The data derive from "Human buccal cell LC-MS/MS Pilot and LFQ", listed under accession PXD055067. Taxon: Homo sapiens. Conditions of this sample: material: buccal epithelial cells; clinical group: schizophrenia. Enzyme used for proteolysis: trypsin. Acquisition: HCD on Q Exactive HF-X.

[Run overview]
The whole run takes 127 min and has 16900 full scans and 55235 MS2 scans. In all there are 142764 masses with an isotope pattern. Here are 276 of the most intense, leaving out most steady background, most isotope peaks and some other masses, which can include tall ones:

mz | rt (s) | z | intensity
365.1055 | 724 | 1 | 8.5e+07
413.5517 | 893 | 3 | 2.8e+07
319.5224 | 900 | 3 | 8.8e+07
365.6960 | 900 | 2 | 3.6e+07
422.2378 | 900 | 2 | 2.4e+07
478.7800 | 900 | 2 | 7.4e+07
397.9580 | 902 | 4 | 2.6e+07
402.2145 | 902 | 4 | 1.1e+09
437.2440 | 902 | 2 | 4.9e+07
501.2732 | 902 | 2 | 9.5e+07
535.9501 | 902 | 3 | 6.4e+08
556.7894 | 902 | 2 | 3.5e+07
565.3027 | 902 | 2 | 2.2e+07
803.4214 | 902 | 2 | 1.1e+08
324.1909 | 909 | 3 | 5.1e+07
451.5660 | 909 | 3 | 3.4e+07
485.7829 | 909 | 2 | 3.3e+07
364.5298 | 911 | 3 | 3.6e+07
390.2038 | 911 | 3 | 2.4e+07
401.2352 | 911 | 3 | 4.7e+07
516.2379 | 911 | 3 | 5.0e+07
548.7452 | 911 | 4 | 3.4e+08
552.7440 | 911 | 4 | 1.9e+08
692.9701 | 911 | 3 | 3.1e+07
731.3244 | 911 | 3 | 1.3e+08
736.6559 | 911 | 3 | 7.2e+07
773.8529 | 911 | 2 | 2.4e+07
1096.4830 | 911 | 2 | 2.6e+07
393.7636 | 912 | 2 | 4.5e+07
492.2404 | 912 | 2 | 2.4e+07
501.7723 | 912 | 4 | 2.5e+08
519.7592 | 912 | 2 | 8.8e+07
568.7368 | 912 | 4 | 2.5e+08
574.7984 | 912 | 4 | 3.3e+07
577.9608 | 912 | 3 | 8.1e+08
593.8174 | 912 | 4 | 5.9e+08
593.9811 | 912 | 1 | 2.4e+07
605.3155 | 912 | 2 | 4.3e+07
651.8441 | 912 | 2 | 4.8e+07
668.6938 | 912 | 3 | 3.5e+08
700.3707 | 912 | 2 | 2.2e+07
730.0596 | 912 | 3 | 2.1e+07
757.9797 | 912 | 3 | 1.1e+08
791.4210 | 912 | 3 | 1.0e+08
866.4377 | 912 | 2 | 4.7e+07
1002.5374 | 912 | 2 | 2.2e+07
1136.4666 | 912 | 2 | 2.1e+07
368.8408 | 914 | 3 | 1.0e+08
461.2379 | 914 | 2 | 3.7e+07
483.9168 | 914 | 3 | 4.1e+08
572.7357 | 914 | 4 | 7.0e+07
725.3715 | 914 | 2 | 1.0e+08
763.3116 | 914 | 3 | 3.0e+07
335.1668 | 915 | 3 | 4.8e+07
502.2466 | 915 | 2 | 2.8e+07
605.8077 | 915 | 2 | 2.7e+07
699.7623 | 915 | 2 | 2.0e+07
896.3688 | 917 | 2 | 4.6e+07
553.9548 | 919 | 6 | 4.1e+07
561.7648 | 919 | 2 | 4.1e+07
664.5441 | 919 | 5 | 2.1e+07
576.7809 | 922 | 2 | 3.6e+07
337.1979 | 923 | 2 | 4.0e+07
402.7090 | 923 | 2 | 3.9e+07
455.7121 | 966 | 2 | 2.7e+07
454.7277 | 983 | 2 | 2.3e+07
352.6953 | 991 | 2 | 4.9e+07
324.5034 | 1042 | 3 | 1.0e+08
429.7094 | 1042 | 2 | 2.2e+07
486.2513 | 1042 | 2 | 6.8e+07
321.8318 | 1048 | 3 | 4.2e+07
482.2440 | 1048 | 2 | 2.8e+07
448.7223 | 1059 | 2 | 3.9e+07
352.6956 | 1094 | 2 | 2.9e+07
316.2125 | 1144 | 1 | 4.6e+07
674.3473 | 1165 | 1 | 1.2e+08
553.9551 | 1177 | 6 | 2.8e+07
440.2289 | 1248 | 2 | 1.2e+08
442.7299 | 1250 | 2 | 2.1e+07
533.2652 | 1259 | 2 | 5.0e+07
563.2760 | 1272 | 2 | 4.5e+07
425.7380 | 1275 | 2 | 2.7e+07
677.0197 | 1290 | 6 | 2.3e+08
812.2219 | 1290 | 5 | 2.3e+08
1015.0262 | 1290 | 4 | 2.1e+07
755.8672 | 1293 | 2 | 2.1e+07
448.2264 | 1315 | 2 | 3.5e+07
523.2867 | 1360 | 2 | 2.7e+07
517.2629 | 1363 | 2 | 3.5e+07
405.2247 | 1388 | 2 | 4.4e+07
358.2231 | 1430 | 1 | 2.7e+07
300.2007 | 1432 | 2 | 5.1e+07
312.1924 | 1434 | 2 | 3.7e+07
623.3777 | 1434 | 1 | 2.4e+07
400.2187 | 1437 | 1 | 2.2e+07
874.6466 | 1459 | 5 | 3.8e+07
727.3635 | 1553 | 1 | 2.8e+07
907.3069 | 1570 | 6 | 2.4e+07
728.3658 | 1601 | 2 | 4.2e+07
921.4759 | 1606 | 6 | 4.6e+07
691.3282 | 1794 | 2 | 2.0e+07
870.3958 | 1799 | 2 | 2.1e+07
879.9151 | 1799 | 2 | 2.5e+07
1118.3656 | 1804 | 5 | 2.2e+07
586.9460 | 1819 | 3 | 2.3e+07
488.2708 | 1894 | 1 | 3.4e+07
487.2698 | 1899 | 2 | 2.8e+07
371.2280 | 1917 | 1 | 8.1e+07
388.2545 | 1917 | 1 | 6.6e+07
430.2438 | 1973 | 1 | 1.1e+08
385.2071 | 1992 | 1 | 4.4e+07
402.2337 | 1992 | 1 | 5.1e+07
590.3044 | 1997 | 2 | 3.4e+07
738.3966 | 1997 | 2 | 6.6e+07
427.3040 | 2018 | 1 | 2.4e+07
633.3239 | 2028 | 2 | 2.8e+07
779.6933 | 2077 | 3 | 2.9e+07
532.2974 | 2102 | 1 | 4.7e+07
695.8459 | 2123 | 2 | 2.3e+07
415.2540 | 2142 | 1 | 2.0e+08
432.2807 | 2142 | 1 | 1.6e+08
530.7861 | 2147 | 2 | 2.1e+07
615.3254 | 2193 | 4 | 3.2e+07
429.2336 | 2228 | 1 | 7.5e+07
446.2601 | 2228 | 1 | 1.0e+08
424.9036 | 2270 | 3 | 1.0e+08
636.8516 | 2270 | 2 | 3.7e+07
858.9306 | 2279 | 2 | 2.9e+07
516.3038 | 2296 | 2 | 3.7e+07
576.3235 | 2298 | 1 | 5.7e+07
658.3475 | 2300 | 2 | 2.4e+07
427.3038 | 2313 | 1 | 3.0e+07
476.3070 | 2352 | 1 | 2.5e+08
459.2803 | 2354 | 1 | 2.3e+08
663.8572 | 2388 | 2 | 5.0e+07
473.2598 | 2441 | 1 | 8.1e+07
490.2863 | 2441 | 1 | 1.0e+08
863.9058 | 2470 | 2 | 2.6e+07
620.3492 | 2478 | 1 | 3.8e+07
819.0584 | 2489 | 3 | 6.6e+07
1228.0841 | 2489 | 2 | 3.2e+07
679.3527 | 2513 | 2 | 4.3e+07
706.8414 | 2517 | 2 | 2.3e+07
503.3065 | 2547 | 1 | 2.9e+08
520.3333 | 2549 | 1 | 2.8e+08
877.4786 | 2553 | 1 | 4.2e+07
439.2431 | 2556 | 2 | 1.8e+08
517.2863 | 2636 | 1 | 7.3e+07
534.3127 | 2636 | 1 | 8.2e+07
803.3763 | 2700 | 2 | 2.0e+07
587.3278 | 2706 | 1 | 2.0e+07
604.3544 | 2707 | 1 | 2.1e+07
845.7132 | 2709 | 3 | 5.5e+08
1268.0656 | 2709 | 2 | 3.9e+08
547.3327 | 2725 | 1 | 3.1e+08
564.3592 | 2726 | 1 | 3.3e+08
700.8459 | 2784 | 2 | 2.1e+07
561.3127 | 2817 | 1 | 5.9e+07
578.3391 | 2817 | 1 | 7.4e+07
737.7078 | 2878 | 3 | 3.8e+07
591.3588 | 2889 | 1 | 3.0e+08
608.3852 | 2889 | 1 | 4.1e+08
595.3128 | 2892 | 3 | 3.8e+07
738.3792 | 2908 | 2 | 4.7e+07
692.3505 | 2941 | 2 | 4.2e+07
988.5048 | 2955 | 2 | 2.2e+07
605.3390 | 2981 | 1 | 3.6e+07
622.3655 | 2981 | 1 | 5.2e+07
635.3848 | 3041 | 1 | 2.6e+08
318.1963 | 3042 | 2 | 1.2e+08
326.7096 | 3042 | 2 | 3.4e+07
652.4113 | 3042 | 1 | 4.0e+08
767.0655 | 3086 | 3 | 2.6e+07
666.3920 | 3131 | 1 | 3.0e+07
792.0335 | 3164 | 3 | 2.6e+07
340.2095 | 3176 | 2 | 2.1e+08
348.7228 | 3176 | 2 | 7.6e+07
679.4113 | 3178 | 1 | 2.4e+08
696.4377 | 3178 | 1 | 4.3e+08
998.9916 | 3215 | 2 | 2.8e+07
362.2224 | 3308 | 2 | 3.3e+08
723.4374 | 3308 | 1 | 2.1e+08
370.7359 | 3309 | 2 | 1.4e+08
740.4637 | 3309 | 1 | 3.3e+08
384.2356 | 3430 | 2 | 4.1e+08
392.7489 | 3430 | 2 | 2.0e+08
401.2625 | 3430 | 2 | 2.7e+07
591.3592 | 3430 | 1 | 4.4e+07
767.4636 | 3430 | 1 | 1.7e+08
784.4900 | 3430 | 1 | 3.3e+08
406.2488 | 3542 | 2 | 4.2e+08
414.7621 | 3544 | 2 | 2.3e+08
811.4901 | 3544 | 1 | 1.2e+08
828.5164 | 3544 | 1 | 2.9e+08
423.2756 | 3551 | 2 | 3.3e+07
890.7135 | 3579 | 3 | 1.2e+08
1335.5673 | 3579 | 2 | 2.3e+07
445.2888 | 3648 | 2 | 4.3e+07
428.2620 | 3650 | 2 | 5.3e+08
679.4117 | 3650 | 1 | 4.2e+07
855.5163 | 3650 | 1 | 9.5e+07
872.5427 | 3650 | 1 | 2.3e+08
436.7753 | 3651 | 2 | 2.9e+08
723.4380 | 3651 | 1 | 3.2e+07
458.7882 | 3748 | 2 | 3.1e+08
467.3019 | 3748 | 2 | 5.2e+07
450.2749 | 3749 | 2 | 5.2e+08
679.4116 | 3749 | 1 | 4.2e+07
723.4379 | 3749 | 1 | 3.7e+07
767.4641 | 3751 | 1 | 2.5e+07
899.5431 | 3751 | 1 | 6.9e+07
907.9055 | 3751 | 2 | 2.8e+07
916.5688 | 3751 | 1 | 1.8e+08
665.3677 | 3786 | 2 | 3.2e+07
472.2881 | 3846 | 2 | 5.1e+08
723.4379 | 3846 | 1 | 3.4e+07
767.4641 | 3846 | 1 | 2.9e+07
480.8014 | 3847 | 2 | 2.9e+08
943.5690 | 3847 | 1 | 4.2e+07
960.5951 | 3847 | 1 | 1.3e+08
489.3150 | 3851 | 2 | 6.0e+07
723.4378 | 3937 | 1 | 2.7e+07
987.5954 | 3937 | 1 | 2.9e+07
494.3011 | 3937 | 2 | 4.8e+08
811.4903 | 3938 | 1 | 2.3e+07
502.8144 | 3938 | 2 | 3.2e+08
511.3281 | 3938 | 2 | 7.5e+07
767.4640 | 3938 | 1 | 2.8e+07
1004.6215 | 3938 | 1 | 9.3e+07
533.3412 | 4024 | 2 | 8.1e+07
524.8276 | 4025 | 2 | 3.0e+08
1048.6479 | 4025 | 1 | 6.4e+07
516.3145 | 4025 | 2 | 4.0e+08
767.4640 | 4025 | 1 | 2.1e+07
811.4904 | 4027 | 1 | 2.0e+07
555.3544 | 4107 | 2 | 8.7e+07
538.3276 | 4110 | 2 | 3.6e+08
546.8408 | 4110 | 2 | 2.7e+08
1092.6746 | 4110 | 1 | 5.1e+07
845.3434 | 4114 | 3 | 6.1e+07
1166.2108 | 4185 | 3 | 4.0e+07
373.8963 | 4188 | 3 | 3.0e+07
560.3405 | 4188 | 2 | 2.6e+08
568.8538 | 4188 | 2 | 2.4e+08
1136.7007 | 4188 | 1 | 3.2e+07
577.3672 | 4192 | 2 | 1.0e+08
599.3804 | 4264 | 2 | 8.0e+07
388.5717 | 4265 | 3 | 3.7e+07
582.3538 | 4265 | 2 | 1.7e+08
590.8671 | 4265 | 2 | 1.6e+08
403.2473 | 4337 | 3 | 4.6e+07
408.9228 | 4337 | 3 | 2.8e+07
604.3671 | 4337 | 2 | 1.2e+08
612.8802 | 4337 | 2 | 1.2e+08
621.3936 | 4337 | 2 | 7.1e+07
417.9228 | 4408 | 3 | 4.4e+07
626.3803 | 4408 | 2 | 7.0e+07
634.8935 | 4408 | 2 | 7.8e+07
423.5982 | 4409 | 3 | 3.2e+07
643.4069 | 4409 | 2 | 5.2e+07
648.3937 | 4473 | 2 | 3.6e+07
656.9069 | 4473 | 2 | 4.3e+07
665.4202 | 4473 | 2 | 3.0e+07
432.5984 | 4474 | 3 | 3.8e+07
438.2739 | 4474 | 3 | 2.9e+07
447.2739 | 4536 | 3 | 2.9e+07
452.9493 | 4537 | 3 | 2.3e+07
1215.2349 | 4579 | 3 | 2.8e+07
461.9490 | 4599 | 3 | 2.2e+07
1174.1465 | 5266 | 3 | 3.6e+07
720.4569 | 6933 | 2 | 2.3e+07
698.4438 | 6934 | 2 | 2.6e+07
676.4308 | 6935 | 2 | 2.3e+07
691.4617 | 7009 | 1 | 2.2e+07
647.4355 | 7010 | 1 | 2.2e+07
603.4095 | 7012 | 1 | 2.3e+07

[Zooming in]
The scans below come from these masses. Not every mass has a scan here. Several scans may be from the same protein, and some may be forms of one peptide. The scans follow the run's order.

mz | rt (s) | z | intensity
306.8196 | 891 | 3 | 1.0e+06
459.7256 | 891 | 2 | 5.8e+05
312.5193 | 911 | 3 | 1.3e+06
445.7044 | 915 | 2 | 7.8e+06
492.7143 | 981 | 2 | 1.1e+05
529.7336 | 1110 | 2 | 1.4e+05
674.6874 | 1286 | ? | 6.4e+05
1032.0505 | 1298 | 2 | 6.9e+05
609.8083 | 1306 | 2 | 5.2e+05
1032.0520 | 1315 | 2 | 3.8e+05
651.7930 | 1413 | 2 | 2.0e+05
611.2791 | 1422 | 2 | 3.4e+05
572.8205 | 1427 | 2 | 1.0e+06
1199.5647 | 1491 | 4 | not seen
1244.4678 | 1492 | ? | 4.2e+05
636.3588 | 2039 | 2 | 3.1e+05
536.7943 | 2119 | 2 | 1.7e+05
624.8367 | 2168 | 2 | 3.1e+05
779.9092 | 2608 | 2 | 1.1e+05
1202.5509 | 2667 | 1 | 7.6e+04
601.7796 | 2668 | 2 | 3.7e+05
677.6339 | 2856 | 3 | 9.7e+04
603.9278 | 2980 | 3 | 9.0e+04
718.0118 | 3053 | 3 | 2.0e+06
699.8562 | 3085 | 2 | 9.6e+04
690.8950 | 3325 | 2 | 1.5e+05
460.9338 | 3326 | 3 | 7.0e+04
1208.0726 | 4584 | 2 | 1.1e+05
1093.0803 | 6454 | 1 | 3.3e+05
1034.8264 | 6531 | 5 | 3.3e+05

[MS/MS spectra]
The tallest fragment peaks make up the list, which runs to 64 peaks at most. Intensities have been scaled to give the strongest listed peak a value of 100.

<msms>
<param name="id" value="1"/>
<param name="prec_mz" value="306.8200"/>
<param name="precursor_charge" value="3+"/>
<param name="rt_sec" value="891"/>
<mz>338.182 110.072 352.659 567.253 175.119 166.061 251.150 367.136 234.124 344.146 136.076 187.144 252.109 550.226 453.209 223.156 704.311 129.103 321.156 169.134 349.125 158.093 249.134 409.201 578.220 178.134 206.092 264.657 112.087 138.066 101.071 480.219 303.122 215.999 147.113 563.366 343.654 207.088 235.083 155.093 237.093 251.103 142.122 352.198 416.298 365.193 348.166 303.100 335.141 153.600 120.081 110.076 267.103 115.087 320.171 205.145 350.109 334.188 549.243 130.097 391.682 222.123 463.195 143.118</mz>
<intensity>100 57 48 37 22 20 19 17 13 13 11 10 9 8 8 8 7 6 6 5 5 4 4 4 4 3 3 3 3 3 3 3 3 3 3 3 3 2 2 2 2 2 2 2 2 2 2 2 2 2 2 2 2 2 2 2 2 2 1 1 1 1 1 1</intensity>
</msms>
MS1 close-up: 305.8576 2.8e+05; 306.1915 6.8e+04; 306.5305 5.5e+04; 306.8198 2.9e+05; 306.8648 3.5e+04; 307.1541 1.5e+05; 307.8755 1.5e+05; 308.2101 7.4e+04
Fragment assignments: 175.119 [y1 +R] | 338.182 [y2 +Y] | 453.209 [y3 +D] | 567.253 [y4 +N] | 704.311 [y5 +H] | 352.659 [y5^2] | 409.201 [y6^2 +I] | 352.198 [b3 +TIH] | 158.093 [y1-NH3] | 320.171 [y2-H2O] | 321.156 [y2-NH3] | 549.243 [y4-H2O] | 550.226 [y4-NH3] | 343.654 [y5-H2O^2] | 344.146 [y5-NH3^2] | 334.188 [b3-H2O] | 187.144 [a2] | 223.156 [int. IH-CO] | 251.150 [int. IH] | 252.109 [int. HN] | 365.193 [int. IHN] | 367.136 [int. HND] | 480.219 [int. IHND] | 110.072 [H immonium] | 112.087 [R-NH3 immonium] | 136.076 [Y immonium]
Rank 1: TIHNDYR (confidence 99%)

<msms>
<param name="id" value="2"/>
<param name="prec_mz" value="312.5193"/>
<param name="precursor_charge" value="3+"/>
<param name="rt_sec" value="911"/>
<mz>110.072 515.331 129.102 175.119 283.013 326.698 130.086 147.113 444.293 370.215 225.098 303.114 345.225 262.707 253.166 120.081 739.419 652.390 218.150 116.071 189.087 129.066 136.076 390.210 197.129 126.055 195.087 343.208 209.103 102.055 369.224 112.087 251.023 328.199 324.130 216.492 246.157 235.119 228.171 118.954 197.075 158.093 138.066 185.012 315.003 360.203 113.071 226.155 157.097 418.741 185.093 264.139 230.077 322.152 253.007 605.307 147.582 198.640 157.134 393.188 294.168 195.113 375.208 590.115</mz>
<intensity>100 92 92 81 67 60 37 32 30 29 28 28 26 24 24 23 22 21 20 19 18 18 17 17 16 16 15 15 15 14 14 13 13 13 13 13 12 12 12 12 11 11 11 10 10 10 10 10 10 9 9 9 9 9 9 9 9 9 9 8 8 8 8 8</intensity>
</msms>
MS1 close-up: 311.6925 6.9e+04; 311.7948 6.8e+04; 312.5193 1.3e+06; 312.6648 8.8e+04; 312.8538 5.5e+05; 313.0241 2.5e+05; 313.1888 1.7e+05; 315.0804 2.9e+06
Fragment assignments: 175.119 [y1 +R] | 246.157 [y2 +A] | 345.225 [y3 +V] | 444.293 [y4 +V] | 515.331 [y5 +A] | 652.390 [y6 +H] | 326.698 [y6^2] | 739.419 [y7 +S] | 370.215 [y7^2] | 418.741 [y8^2 +P] | 197.129 [b2 +VP] | 158.093 [y1-NH3] | 328.199 [y3-NH3] | 322.152 [int. PSH] | 393.188 [int. PSHA] | 110.072 [H immonium] | 112.087 [R-NH3 immonium]
Rank 1: VPSHAVVAR (confidence 99%)

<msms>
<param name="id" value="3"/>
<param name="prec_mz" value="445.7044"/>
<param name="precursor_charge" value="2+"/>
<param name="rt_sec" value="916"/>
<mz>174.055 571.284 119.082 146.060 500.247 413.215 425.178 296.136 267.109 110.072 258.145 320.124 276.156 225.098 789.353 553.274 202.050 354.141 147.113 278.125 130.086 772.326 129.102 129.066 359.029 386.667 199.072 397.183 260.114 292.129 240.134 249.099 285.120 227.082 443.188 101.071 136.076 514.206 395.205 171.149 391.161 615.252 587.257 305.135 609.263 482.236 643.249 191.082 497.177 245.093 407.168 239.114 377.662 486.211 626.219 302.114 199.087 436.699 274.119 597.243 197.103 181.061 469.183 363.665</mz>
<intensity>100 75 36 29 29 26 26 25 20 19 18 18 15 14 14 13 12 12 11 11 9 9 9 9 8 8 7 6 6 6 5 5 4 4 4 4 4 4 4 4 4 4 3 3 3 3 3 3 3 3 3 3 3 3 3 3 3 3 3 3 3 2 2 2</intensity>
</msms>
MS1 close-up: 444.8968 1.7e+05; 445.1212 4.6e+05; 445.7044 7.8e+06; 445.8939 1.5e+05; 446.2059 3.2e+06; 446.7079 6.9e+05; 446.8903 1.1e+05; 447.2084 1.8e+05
Fragment assignments: 147.113 [y1 +K] | 276.156 [y2 +E] | 296.136 [b3 +GTH] | 397.183 [b4 +T] | 615.252 [b5 +W(diox)] | 129.102 [y1-H2O] | 130.086 [y1-NH3] | 258.145 [y2-H2O] | 278.125 [b3-H2O] | 597.243 [b5-H2O] | 587.257 [a5] | 436.699 [prec-H2O^2] | 110.072 [H immonium]
Rank 1: GTHTW(diox)EK (confidence 85%)

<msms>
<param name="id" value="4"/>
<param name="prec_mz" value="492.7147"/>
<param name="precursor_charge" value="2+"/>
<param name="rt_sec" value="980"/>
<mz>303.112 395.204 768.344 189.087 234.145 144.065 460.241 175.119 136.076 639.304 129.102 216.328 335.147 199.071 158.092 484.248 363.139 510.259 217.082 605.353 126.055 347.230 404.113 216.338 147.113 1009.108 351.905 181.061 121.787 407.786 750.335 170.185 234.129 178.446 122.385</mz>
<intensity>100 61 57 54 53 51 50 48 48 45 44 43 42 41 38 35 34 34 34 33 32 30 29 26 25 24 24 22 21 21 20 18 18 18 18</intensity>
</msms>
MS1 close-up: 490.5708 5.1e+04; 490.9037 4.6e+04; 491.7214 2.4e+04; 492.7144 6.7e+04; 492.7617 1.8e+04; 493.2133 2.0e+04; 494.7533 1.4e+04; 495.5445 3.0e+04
Fragment assignments: 147.113 [y1 +K] | 234.145 [y2 +S] | 347.230 [y3 +L] | 510.259 [y4 +M(diox)] | 639.304 [y5 +E] | 768.344 [y6 +E] | 217.082 [b2 +DT] | 129.102 [y1-H2O] | 750.335 [y6-H2O] | 199.071 [b2-H2O] | 189.087 [a2]
Rank 1: DTEEM(diox)LSK (confidence 90%)

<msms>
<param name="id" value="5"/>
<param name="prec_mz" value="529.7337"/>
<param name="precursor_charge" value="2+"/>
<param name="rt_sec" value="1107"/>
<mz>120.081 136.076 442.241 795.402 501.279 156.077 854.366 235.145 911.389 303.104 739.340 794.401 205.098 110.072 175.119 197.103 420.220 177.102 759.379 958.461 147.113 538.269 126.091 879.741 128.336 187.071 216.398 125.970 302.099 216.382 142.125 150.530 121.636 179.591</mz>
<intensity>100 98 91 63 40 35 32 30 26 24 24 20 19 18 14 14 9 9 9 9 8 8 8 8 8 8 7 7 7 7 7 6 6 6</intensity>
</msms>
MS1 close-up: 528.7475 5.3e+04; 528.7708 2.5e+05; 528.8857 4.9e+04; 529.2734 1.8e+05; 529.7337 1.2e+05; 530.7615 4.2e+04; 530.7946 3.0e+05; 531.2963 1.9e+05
Fragment assignments: 175.119 [y1 +R] | 538.269 [y4 +TVM(diox)] | 739.340 [y6 +SN] | 854.366 [y7 +D] | 911.389 [y8 +G] | 205.098 [b2 +FG] | 177.102 [a2] | 120.081 [F immonium]
Rank 1: FGDSNTVM(diox)R (confidence 85%)

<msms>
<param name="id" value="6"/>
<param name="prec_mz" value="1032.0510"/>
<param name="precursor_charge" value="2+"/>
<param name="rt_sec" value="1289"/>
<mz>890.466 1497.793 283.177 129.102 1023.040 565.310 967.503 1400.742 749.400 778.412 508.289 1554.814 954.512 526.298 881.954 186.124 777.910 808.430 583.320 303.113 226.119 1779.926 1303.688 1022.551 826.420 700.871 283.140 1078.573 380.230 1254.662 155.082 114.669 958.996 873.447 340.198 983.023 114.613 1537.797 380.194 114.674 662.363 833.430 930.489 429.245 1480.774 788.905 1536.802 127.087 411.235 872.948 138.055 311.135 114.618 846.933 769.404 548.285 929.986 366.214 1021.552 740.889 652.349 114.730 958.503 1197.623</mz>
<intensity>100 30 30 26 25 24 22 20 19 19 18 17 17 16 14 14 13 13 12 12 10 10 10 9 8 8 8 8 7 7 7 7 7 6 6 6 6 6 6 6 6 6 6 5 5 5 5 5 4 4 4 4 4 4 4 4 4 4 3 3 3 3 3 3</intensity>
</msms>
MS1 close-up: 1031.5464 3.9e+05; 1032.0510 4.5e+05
Fragment assignments: no assignments
Rank 1: unidentified

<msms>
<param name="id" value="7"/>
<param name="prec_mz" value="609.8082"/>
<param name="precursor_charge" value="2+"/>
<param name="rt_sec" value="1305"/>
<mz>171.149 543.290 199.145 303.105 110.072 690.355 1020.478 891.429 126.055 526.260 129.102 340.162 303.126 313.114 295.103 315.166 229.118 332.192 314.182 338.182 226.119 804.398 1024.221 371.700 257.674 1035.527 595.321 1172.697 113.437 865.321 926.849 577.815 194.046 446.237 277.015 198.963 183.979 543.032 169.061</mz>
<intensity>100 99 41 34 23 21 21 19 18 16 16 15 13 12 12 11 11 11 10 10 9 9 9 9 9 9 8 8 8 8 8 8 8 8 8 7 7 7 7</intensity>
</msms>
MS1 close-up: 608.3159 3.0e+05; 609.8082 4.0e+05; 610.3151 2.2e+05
Fragment assignments: 332.192 [y3 +QGK] | 446.237 [y4 +N] | 543.290 [y5 +P] | 690.355 [y6 +F] | 804.398 [y7 +N] | 891.429 [y8 +S] | 1020.478 [y9 +E] | 199.145 [b2 +VV] | 129.102 [y1-H2O] | 314.182 [y3-H2O] | 315.166 [y3-NH3] | 526.260 [y5-NH3] | 171.149 [a2] | 229.118 [int. VE] | 340.162 [int. PNQ]
Rank 1: VVESNFPNQGK (confidence 99%)

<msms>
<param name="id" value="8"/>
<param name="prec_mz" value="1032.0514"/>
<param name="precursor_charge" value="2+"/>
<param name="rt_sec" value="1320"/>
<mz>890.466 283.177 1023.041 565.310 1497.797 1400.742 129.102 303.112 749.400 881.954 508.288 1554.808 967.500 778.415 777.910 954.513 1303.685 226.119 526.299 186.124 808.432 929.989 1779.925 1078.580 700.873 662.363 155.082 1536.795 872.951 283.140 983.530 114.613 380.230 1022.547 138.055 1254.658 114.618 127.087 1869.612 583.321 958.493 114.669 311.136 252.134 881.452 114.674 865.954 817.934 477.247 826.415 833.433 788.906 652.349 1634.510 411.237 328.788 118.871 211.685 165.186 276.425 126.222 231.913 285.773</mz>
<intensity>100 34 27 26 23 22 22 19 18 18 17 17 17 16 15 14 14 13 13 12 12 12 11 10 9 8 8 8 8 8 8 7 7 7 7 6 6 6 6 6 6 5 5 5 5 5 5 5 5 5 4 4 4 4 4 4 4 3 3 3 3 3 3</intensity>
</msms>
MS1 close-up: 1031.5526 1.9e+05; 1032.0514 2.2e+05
Fragment assignments: no assignments
Rank 1: unknown

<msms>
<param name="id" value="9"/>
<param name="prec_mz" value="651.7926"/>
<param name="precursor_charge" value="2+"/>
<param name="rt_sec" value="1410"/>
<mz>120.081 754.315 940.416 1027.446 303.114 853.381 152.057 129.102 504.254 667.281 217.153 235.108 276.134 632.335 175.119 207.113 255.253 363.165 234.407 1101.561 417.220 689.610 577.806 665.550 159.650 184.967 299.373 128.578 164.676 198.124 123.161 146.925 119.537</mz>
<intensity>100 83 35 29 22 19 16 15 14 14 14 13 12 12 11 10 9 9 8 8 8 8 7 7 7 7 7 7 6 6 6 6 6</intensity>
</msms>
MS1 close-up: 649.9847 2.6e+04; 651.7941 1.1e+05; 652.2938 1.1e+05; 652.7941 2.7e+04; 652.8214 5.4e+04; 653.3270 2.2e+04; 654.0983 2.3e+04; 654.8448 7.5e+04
Fragment assignments: 175.119 [y1 +R] | 417.220 [y5] | 504.254 [y6 +S] | 667.281 [y7 +M(diox)] | 754.315 [y8 +S] | 853.381 [y9 +V] | 940.416 [y10 +S] | 1027.446 [y11 +S] | 276.134 [b3 +GAF] | 363.165 [b4 +S] | 207.113 [int. FS-CO] | 235.108 [int. FS] | 120.081 [F immonium]
Rank 1: GAFSSVSM(diox)SGGAGR (confidence 90%)

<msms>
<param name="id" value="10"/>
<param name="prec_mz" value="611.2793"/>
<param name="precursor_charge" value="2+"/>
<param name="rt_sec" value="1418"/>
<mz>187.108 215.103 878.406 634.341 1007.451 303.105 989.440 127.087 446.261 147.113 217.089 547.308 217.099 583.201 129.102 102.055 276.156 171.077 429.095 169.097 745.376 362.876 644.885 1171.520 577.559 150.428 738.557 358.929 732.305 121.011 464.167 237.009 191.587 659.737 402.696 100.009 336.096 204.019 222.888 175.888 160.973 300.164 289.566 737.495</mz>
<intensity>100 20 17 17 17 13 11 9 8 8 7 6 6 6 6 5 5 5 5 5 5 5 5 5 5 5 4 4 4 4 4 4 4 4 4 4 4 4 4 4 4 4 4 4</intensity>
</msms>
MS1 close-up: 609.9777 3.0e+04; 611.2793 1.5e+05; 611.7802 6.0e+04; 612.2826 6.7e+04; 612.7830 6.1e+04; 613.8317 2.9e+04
Fragment assignments: 147.113 [y1 +K] | 276.156 [y2 +E] | 446.261 [y4 +GL] | 547.308 [y5 +T] | 634.341 [y6 +S] | 878.406 [y8 +DE] | 1007.451 [y9 +E] | 215.103 [b2 +DV] | 129.102 [y1-H2O] | 745.376 [y7-H2O] | 989.440 [y9-H2O] | 187.108 [a2] | 102.055 [E immonium]
Rank 1: DVEDESTGLEK (confidence 99%)

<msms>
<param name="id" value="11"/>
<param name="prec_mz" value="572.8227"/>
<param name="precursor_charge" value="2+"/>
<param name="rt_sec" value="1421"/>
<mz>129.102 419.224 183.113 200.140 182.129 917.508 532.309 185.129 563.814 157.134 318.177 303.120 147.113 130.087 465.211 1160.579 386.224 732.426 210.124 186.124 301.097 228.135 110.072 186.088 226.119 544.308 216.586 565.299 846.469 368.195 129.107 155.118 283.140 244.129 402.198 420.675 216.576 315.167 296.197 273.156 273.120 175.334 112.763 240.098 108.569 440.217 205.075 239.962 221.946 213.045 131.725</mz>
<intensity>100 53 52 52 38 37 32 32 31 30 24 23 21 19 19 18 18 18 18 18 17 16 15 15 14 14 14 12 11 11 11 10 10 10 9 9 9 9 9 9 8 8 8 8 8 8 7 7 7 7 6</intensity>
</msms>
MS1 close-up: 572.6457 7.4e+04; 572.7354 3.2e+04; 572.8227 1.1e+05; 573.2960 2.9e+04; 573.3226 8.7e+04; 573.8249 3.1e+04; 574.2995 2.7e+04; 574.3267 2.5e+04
Fragment assignments: 147.113 [y1 +K] | 318.177 [y3 +GN] | 419.224 [y4 +T] | 532.309 [y5 +I] | 732.426 [y7 +SI] | 846.469 [y8 +N] | 917.508 [y9 +A] | 228.135 [b2 +QV] | 129.102 [y1-H2O] | 130.087 [y1-NH3] | 244.129 [y2-NH3] | 402.198 [y4-NH3] | 210.124 [b2-H2O] | 200.140 [a2] | 563.814 [prec-H2O^2] | 273.120 [int. ANS] | 315.167 [int. NSI]
Rank 1: QVANSIITGNK (confidence 99%)

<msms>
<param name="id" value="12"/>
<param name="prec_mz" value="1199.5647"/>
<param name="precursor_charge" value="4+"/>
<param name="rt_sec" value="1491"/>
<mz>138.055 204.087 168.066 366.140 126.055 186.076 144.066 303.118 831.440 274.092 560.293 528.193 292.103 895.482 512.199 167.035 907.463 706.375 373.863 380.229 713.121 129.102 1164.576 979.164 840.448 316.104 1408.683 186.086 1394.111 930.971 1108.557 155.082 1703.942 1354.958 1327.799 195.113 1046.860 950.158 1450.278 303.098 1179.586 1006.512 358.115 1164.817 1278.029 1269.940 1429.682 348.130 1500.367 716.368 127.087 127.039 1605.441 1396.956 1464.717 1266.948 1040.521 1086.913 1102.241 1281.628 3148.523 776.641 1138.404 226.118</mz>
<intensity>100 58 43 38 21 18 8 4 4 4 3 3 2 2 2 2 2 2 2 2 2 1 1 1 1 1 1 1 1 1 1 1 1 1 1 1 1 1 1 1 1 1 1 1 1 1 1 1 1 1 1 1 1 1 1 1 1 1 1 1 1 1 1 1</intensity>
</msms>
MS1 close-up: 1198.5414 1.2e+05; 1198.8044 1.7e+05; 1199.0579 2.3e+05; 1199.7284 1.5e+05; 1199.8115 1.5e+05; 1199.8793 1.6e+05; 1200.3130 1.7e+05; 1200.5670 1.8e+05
Fragment assignments: no assignments
Rank 1: unknown

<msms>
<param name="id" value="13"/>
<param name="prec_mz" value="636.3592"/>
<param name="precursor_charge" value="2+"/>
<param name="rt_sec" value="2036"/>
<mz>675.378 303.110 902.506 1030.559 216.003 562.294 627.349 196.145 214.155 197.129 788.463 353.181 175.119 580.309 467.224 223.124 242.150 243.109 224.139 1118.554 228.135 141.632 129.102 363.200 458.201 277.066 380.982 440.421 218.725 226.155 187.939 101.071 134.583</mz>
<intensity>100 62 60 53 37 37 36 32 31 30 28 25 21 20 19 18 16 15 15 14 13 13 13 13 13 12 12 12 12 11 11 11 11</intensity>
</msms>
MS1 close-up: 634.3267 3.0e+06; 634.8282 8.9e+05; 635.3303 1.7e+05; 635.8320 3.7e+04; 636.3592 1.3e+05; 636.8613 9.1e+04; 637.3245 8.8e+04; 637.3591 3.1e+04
Fragment assignments: 175.119 [y1 +R] | 363.200 [y3 +TS] | 562.294 [y5 +QA] | 675.378 [y6 +I] | 788.463 [y7 +I] | 902.506 [y8 +N] | 1030.559 [y9 +Q] | 242.150 [b2 +QL] | 224.139 [b2-H2O] | 353.181 [b3-NH3] | 467.224 [b4-NH3] | 580.309 [b5-NH3] | 101.071 [a1] | 214.155 [a2] | 627.349 [prec-H2O^2] | 228.135 [int. NI] | 243.109 [int. QN]
Rank 1: QLQNIIQATSR (confidence 99%)

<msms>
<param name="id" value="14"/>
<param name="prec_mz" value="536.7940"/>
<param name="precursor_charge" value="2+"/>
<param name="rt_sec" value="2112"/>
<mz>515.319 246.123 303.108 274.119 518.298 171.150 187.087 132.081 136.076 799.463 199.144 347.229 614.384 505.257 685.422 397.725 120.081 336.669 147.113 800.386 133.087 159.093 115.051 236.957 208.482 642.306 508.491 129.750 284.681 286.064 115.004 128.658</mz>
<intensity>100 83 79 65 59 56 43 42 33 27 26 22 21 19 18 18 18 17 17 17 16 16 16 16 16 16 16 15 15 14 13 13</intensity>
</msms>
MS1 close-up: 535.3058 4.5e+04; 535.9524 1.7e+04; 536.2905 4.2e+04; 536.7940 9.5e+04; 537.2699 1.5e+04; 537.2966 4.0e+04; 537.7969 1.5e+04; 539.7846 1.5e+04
Fragment assignments: 147.113 [y1 +K] | 347.229 [y3 +SI] | 515.319 [y5 +PA] | 614.384 [y6 +V] | 685.422 [y7 +A] | 799.463 [y8 +N] | 274.119 [b2 +SW] | 246.123 [a2] | 159.093 [W immonium]
Rank 1: SWNAVPASIK (confidence 99%)

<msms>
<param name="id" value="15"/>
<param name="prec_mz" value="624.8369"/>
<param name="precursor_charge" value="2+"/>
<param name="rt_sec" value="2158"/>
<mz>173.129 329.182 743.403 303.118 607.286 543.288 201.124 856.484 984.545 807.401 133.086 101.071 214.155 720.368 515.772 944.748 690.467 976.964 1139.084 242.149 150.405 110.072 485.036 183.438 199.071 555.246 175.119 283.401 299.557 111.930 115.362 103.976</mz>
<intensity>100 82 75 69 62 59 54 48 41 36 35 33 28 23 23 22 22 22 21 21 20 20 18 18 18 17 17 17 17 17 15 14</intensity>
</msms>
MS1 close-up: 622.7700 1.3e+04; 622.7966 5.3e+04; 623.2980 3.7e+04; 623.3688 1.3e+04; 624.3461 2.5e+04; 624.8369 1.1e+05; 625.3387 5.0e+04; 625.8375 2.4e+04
Fragment assignments: 175.119 [y1 +R] | 607.286 [y5] | 720.368 [y6 +L] | 807.401 [y7 +S] | 201.124 [b2 +TV] | 329.182 [b3 +Q] | 543.288 [y5-CH4SO] | 743.403 [y7-CH4SO] | 856.484 [y8-CH4SO] | 984.545 [y9-CH4SO] | 515.772 [y9-H2O^2] | 173.129 [a2] | 101.071 [Q immonium]
Rank 1: TVQISLPSTM(ox)R (confidence 98%)

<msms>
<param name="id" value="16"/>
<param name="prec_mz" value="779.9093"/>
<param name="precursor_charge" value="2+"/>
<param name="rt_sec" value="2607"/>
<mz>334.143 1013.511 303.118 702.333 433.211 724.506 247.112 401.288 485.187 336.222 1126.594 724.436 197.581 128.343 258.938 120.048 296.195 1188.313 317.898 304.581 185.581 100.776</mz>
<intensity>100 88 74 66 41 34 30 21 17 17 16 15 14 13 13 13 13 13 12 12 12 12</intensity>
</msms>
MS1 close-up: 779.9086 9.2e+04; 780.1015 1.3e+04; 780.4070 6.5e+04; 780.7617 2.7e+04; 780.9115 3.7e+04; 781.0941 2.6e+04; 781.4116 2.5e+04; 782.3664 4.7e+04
Fragment assignments: 702.333 [y6] | 1013.511 [y9 +PTI] | 1126.594 [y10 +L] | 334.143 [b3 +SVM(ox)] | 433.211 [b4 +V] | 247.112 [int. VM(ox)] | 485.187 [int. PEEE]
Rank 1: SVM(ox)VLPTIPEEEAK (confidence 90%)

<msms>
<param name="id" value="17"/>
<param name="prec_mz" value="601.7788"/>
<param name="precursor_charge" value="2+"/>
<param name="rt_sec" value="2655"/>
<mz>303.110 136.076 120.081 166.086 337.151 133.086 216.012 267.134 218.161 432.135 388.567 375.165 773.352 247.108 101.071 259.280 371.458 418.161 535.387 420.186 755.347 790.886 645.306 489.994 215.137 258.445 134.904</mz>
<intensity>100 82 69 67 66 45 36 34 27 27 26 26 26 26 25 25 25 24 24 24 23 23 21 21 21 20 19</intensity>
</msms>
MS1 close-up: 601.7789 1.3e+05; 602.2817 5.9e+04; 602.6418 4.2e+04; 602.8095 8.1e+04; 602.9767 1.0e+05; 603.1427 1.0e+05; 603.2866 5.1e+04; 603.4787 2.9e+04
Fragment assignments: 166.086 [y1 +F] | 267.134 [y2 +T] | 645.306 [b5] | 773.352 [b6 +Q] | 337.151 [b3-NH3] | 755.347 [b6-H2O] | 101.071 [a1] | 420.186 [int. QYQ] | 120.081 [F immonium] | 136.076 [Y immonium]
Rank 1: QPQYQQYTF (confidence 99%)

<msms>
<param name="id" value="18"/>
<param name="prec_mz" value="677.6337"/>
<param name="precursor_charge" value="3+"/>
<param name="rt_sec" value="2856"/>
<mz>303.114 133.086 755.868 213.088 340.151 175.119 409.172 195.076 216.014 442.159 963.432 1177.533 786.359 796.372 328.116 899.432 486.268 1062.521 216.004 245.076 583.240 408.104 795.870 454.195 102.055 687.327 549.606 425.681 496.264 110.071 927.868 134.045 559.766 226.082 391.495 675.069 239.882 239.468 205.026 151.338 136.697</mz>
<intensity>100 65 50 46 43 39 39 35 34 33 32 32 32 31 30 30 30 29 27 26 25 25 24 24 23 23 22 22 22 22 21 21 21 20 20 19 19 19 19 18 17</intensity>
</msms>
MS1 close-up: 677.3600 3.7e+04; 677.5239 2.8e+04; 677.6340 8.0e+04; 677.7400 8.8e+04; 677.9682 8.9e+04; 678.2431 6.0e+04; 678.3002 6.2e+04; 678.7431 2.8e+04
Fragment assignments: 175.119 [y1 +R] | 687.327 [y5] | 425.681 [y6^2 +M(diox)] | 963.432 [y7 +I] | 1062.521 [y8 +V] | 1177.533 [y9 +D] | 442.159 [b4] | 486.268 [y4-CH4SO] | 786.359 [y13-H2O^2] | 195.076 [b2-NH3] | 328.116 [int. PDD] | 110.071 [H immonium]
Rank 1: NPDDPDTVDVIM(diox)HM(ox)LDR (confidence 40%)

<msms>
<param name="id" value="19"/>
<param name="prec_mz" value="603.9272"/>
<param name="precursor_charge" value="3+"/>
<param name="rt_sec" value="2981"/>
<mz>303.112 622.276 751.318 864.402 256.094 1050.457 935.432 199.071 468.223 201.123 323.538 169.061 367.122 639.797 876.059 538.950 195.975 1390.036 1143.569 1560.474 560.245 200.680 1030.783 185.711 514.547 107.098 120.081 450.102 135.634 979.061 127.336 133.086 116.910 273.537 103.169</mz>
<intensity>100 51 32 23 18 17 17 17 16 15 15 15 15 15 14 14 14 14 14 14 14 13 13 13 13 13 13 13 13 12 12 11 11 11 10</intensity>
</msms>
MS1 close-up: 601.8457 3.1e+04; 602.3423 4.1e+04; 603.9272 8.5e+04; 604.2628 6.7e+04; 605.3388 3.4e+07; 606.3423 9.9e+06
Fragment assignments: 622.276 [y4] | 751.318 [y5 +E] | 864.402 [y6 +L] | 935.432 [y7 +A] | 468.223 [y7^2] | 1050.457 [y8 +D] | 639.797 [y10^2 +DL] | 169.061 [b2-H2O] | 256.094 [b3-H2O] | 120.081 [F immonium]
Rank 1: EGSEEDLDALEH(ox)M(ox)FR (confidence 40%)

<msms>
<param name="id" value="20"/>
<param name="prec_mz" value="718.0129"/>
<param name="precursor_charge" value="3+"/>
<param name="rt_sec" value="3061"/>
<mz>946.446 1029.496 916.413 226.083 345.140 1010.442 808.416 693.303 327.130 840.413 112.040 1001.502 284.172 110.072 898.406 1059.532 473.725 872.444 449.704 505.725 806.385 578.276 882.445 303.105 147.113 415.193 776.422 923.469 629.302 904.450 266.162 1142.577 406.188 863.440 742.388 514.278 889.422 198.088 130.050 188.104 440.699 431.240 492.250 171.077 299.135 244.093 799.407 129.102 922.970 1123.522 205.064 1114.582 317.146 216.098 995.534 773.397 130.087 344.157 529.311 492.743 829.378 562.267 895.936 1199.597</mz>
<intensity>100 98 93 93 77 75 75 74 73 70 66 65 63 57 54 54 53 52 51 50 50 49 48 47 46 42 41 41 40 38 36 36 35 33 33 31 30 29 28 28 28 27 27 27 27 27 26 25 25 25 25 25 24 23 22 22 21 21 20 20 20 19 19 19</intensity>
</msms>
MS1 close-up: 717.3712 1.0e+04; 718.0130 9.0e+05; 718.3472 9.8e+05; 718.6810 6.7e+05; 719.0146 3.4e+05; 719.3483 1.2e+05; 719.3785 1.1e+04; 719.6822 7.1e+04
Fragment assignments: 147.113 [y1 +K] | 284.172 [y2 +H] | 431.240 [y3 +F] | 578.276 [y4 +M(ox)] | 693.303 [y5 +D] | 806.385 [y6 +I] | 1010.442 [y8 +GM(ox)] | 505.725 [y8^2] | 1123.522 [y9 +I] | 562.267 [y9^2] | 840.413 [y14^2] | 904.450 [y15^2 +Q] | 130.050 [b1 +(ac)-S] | 244.093 [b2 +N] | 345.140 [b3 +T] | 829.378 [b7] | 415.193 [b7^2] | 916.413 [b8 +S] | 1029.496 [b9 +I] | 1142.577 [b10 +I] | 1199.597 [b11 +G] | 129.102 [y1-H2O] | 130.087 [y1-NH3] | 266.162 [y2-H2O] | 514.278 [y4-CH4SO] | 629.302 [y5-CH4SO] | 742.388 [y6-CH4SO] | 889.422 [y7-CH4SO] | 473.725 [y8-CH4SO^2] | 1059.532 [y9-CH4SO] | 808.416 [y14-CH4SO^2] | 872.444 [y15-CH4SO^2] | 895.936 [y15-NH3^2] | 946.446 [y16-NH3^2] | 226.083 [b2-H2O] | 327.130 [b3-H2O] | 406.188 [b7-H2O^2] | 898.406 [b8-H2O] | 449.704 [b8-H2O^2] | 216.098 [a2] | 317.146 [a3] | 1001.502 [a9] | 1114.582 [a10] | 205.064 [int. GM(ox)] | 344.157 [int. NTQ] | 110.072 [H immonium]
Rank 1: (ac)-SNTQAERSIIGM(ox)IDM(ox)FHK (confidence 99%)

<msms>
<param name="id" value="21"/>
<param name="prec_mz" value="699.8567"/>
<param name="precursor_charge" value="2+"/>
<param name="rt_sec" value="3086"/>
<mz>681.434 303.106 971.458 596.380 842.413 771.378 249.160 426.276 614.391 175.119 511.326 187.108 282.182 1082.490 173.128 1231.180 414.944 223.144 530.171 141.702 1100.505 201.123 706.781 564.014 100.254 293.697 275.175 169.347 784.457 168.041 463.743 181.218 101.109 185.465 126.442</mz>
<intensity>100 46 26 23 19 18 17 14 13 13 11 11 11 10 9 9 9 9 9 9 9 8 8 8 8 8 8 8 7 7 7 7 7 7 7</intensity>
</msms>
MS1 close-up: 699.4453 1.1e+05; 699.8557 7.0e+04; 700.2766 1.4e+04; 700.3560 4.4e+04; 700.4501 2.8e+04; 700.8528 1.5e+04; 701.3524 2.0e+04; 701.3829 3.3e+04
Fragment assignments: 175.119 [y1 +R] | 771.378 [y6] | 842.413 [y7 +A] | 971.458 [y8 +E] | 187.108 [b2 +VS] | 1082.490 [y9-NH3] | 282.182 [b3-H2O]
Rank 1: VSLQEASSFFQR (confidence 90%)

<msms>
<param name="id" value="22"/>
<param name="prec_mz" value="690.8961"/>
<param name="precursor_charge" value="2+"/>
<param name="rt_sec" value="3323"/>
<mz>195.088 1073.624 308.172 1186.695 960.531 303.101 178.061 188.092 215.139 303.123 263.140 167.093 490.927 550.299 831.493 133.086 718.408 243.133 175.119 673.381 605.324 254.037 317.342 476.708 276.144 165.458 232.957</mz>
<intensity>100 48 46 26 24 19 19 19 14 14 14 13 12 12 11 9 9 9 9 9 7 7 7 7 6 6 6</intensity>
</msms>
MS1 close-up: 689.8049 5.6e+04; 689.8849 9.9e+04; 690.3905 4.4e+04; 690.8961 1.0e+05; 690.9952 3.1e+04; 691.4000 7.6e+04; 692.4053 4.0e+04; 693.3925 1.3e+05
Fragment assignments: 175.119 [y1 +R] | 605.324 [y5] | 718.408 [y6 +L] | 831.493 [y7 +L] | 960.531 [y8 +E] | 1073.624 [y9 +L] | 1186.695 [y10 +I] | 195.088 [b2 +GH] | 308.172 [b3 +I] | 550.299 [b5 +LE] | 167.093 [a2] | 215.139 [int. LT] | 243.133 [int. LE]
Rank 1: GHILELLTEVTR (confidence 99%)

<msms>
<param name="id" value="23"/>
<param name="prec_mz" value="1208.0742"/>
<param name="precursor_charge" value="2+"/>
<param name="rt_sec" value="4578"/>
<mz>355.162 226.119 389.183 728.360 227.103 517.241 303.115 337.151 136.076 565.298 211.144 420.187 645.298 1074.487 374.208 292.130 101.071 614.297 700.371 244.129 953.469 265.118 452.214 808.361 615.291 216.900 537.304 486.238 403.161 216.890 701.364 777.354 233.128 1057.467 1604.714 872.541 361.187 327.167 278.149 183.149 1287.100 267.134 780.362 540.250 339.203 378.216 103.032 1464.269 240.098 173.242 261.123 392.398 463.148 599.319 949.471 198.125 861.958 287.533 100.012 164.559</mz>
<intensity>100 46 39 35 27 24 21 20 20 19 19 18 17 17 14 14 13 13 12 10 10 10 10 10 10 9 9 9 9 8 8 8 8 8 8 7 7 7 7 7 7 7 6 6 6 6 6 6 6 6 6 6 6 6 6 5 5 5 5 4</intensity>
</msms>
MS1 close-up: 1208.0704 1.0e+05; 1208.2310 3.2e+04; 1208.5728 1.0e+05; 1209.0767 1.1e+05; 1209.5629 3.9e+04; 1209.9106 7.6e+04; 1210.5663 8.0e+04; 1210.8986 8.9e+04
Fragment assignments: 267.134 [y2 +TF] | 1074.487 [y8] | 227.103 [b2 +PE] | 355.162 [b3 +Q] | 452.214 [b4 +P] | 565.298 [b5 +L] | 728.360 [b6 +Y] | 953.469 [b8 +PQ] | 540.250 [y4-H2O] | 1057.467 [y8-NH3] | 337.151 [b3-H2O] | 327.167 [a3] | 537.304 [a5] | 700.371 [a6] | 339.203 [int. QPL] | 374.208 [int. PLY] | 389.183 [int. YPQ] | 420.187 [int. QYQ] | 486.238 [int. YPQP] | 517.241 [int. QPYQ] | 599.319 [int. PLYPQ] | 614.297 [int. PQPYQ] | 645.298 [int. PQYQQ] | 777.354 [int. PYQPQY] | 808.361 [int. PQYQQY] | 101.071 [Q immonium] | 136.076 [Y immonium]
Rank 1: PEQPLYPQPYQPQYQQYTF (confidence 90%)

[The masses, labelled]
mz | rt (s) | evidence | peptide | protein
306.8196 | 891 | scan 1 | TIHNDYR | CA6
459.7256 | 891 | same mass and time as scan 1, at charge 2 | TIHNDYR | CA6
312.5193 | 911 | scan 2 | VPSHAVVAR | LTF
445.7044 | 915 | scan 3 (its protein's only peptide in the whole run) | GTHTW(diox)EK | COQ3 (rests on one peptide)
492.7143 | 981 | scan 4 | DTEEM(diox)LSK | CHMP4B
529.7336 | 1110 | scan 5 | FGDSNTVM(diox)R | DSP
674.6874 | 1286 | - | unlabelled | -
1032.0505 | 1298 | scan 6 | unlabelled | -
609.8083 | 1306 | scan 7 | VVESNFPNQGK | a variant or close relative of CA6
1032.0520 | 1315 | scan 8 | unlabelled | -
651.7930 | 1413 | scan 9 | GAFSSVSM(diox)SGGAGR | KRT4 (or a close relative), a contaminant
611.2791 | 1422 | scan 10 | DVEDESTGLEK | SERPINB5
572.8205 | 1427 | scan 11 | QVANSIITGNK | TMPRSS11B
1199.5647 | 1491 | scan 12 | unlabelled | -
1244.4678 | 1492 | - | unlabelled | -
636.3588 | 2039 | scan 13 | QLQNIIQATSR | DSP
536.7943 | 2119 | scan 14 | SWNAVPASIK | TMPRSS11B
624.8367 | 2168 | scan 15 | TVQISLPSTM(ox)R | CA6
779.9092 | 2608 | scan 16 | SVM(ox)VLPTIPEEEAK | PRDX6
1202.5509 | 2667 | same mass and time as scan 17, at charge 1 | QPQYQQYTF | STATH
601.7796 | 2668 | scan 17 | QPQYQQYTF | STATH
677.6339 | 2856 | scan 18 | NPDDPDTVDVIM(diox)HM(ox)LDR (only a guess) | FLG2, a contaminant, if the peptide is right
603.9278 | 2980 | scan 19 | EGSEEDLDALEH(ox)M(ox)FR (only a guess) | CASP14, a contaminant, if the peptide is right
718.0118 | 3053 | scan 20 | (ac)-SNTQAERSIIGM(ox)IDM(ox)FHK | S100A7 (or a close relative)
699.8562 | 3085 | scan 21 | VSLQEASSFFQR | PRR4
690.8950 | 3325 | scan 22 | GHILELLTEVTR | CASP14, a contaminant
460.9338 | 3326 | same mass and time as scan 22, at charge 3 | GHILELLTEVTR | CASP14, a contaminant
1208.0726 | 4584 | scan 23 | PEQPLYPQPYQPQYQQYTF | STATH
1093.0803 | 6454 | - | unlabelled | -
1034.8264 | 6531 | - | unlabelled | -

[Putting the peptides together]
- Scans 1, 7 and 15: 3 peptides of Carbonic anhydrase 6 (CA6, P23280) or of its close relatives.
- Scans 5 and 13: 2 peptides of Desmoplakin (DSP, P15924). These scans cover residues 271-281 and 917-925 of its 2871 residues.
- Scans 11 and 14: 2 peptides of Transmembrane protease serine 11B (TMPRSS11B, Q86T26). These scans cover residues 145-154 and 174-184 of its 416 residues.
- Scans 17 and 23: 2 peptides of Statherin (STATH, P02808). These scans cover residues 44-62 of its 62 residues.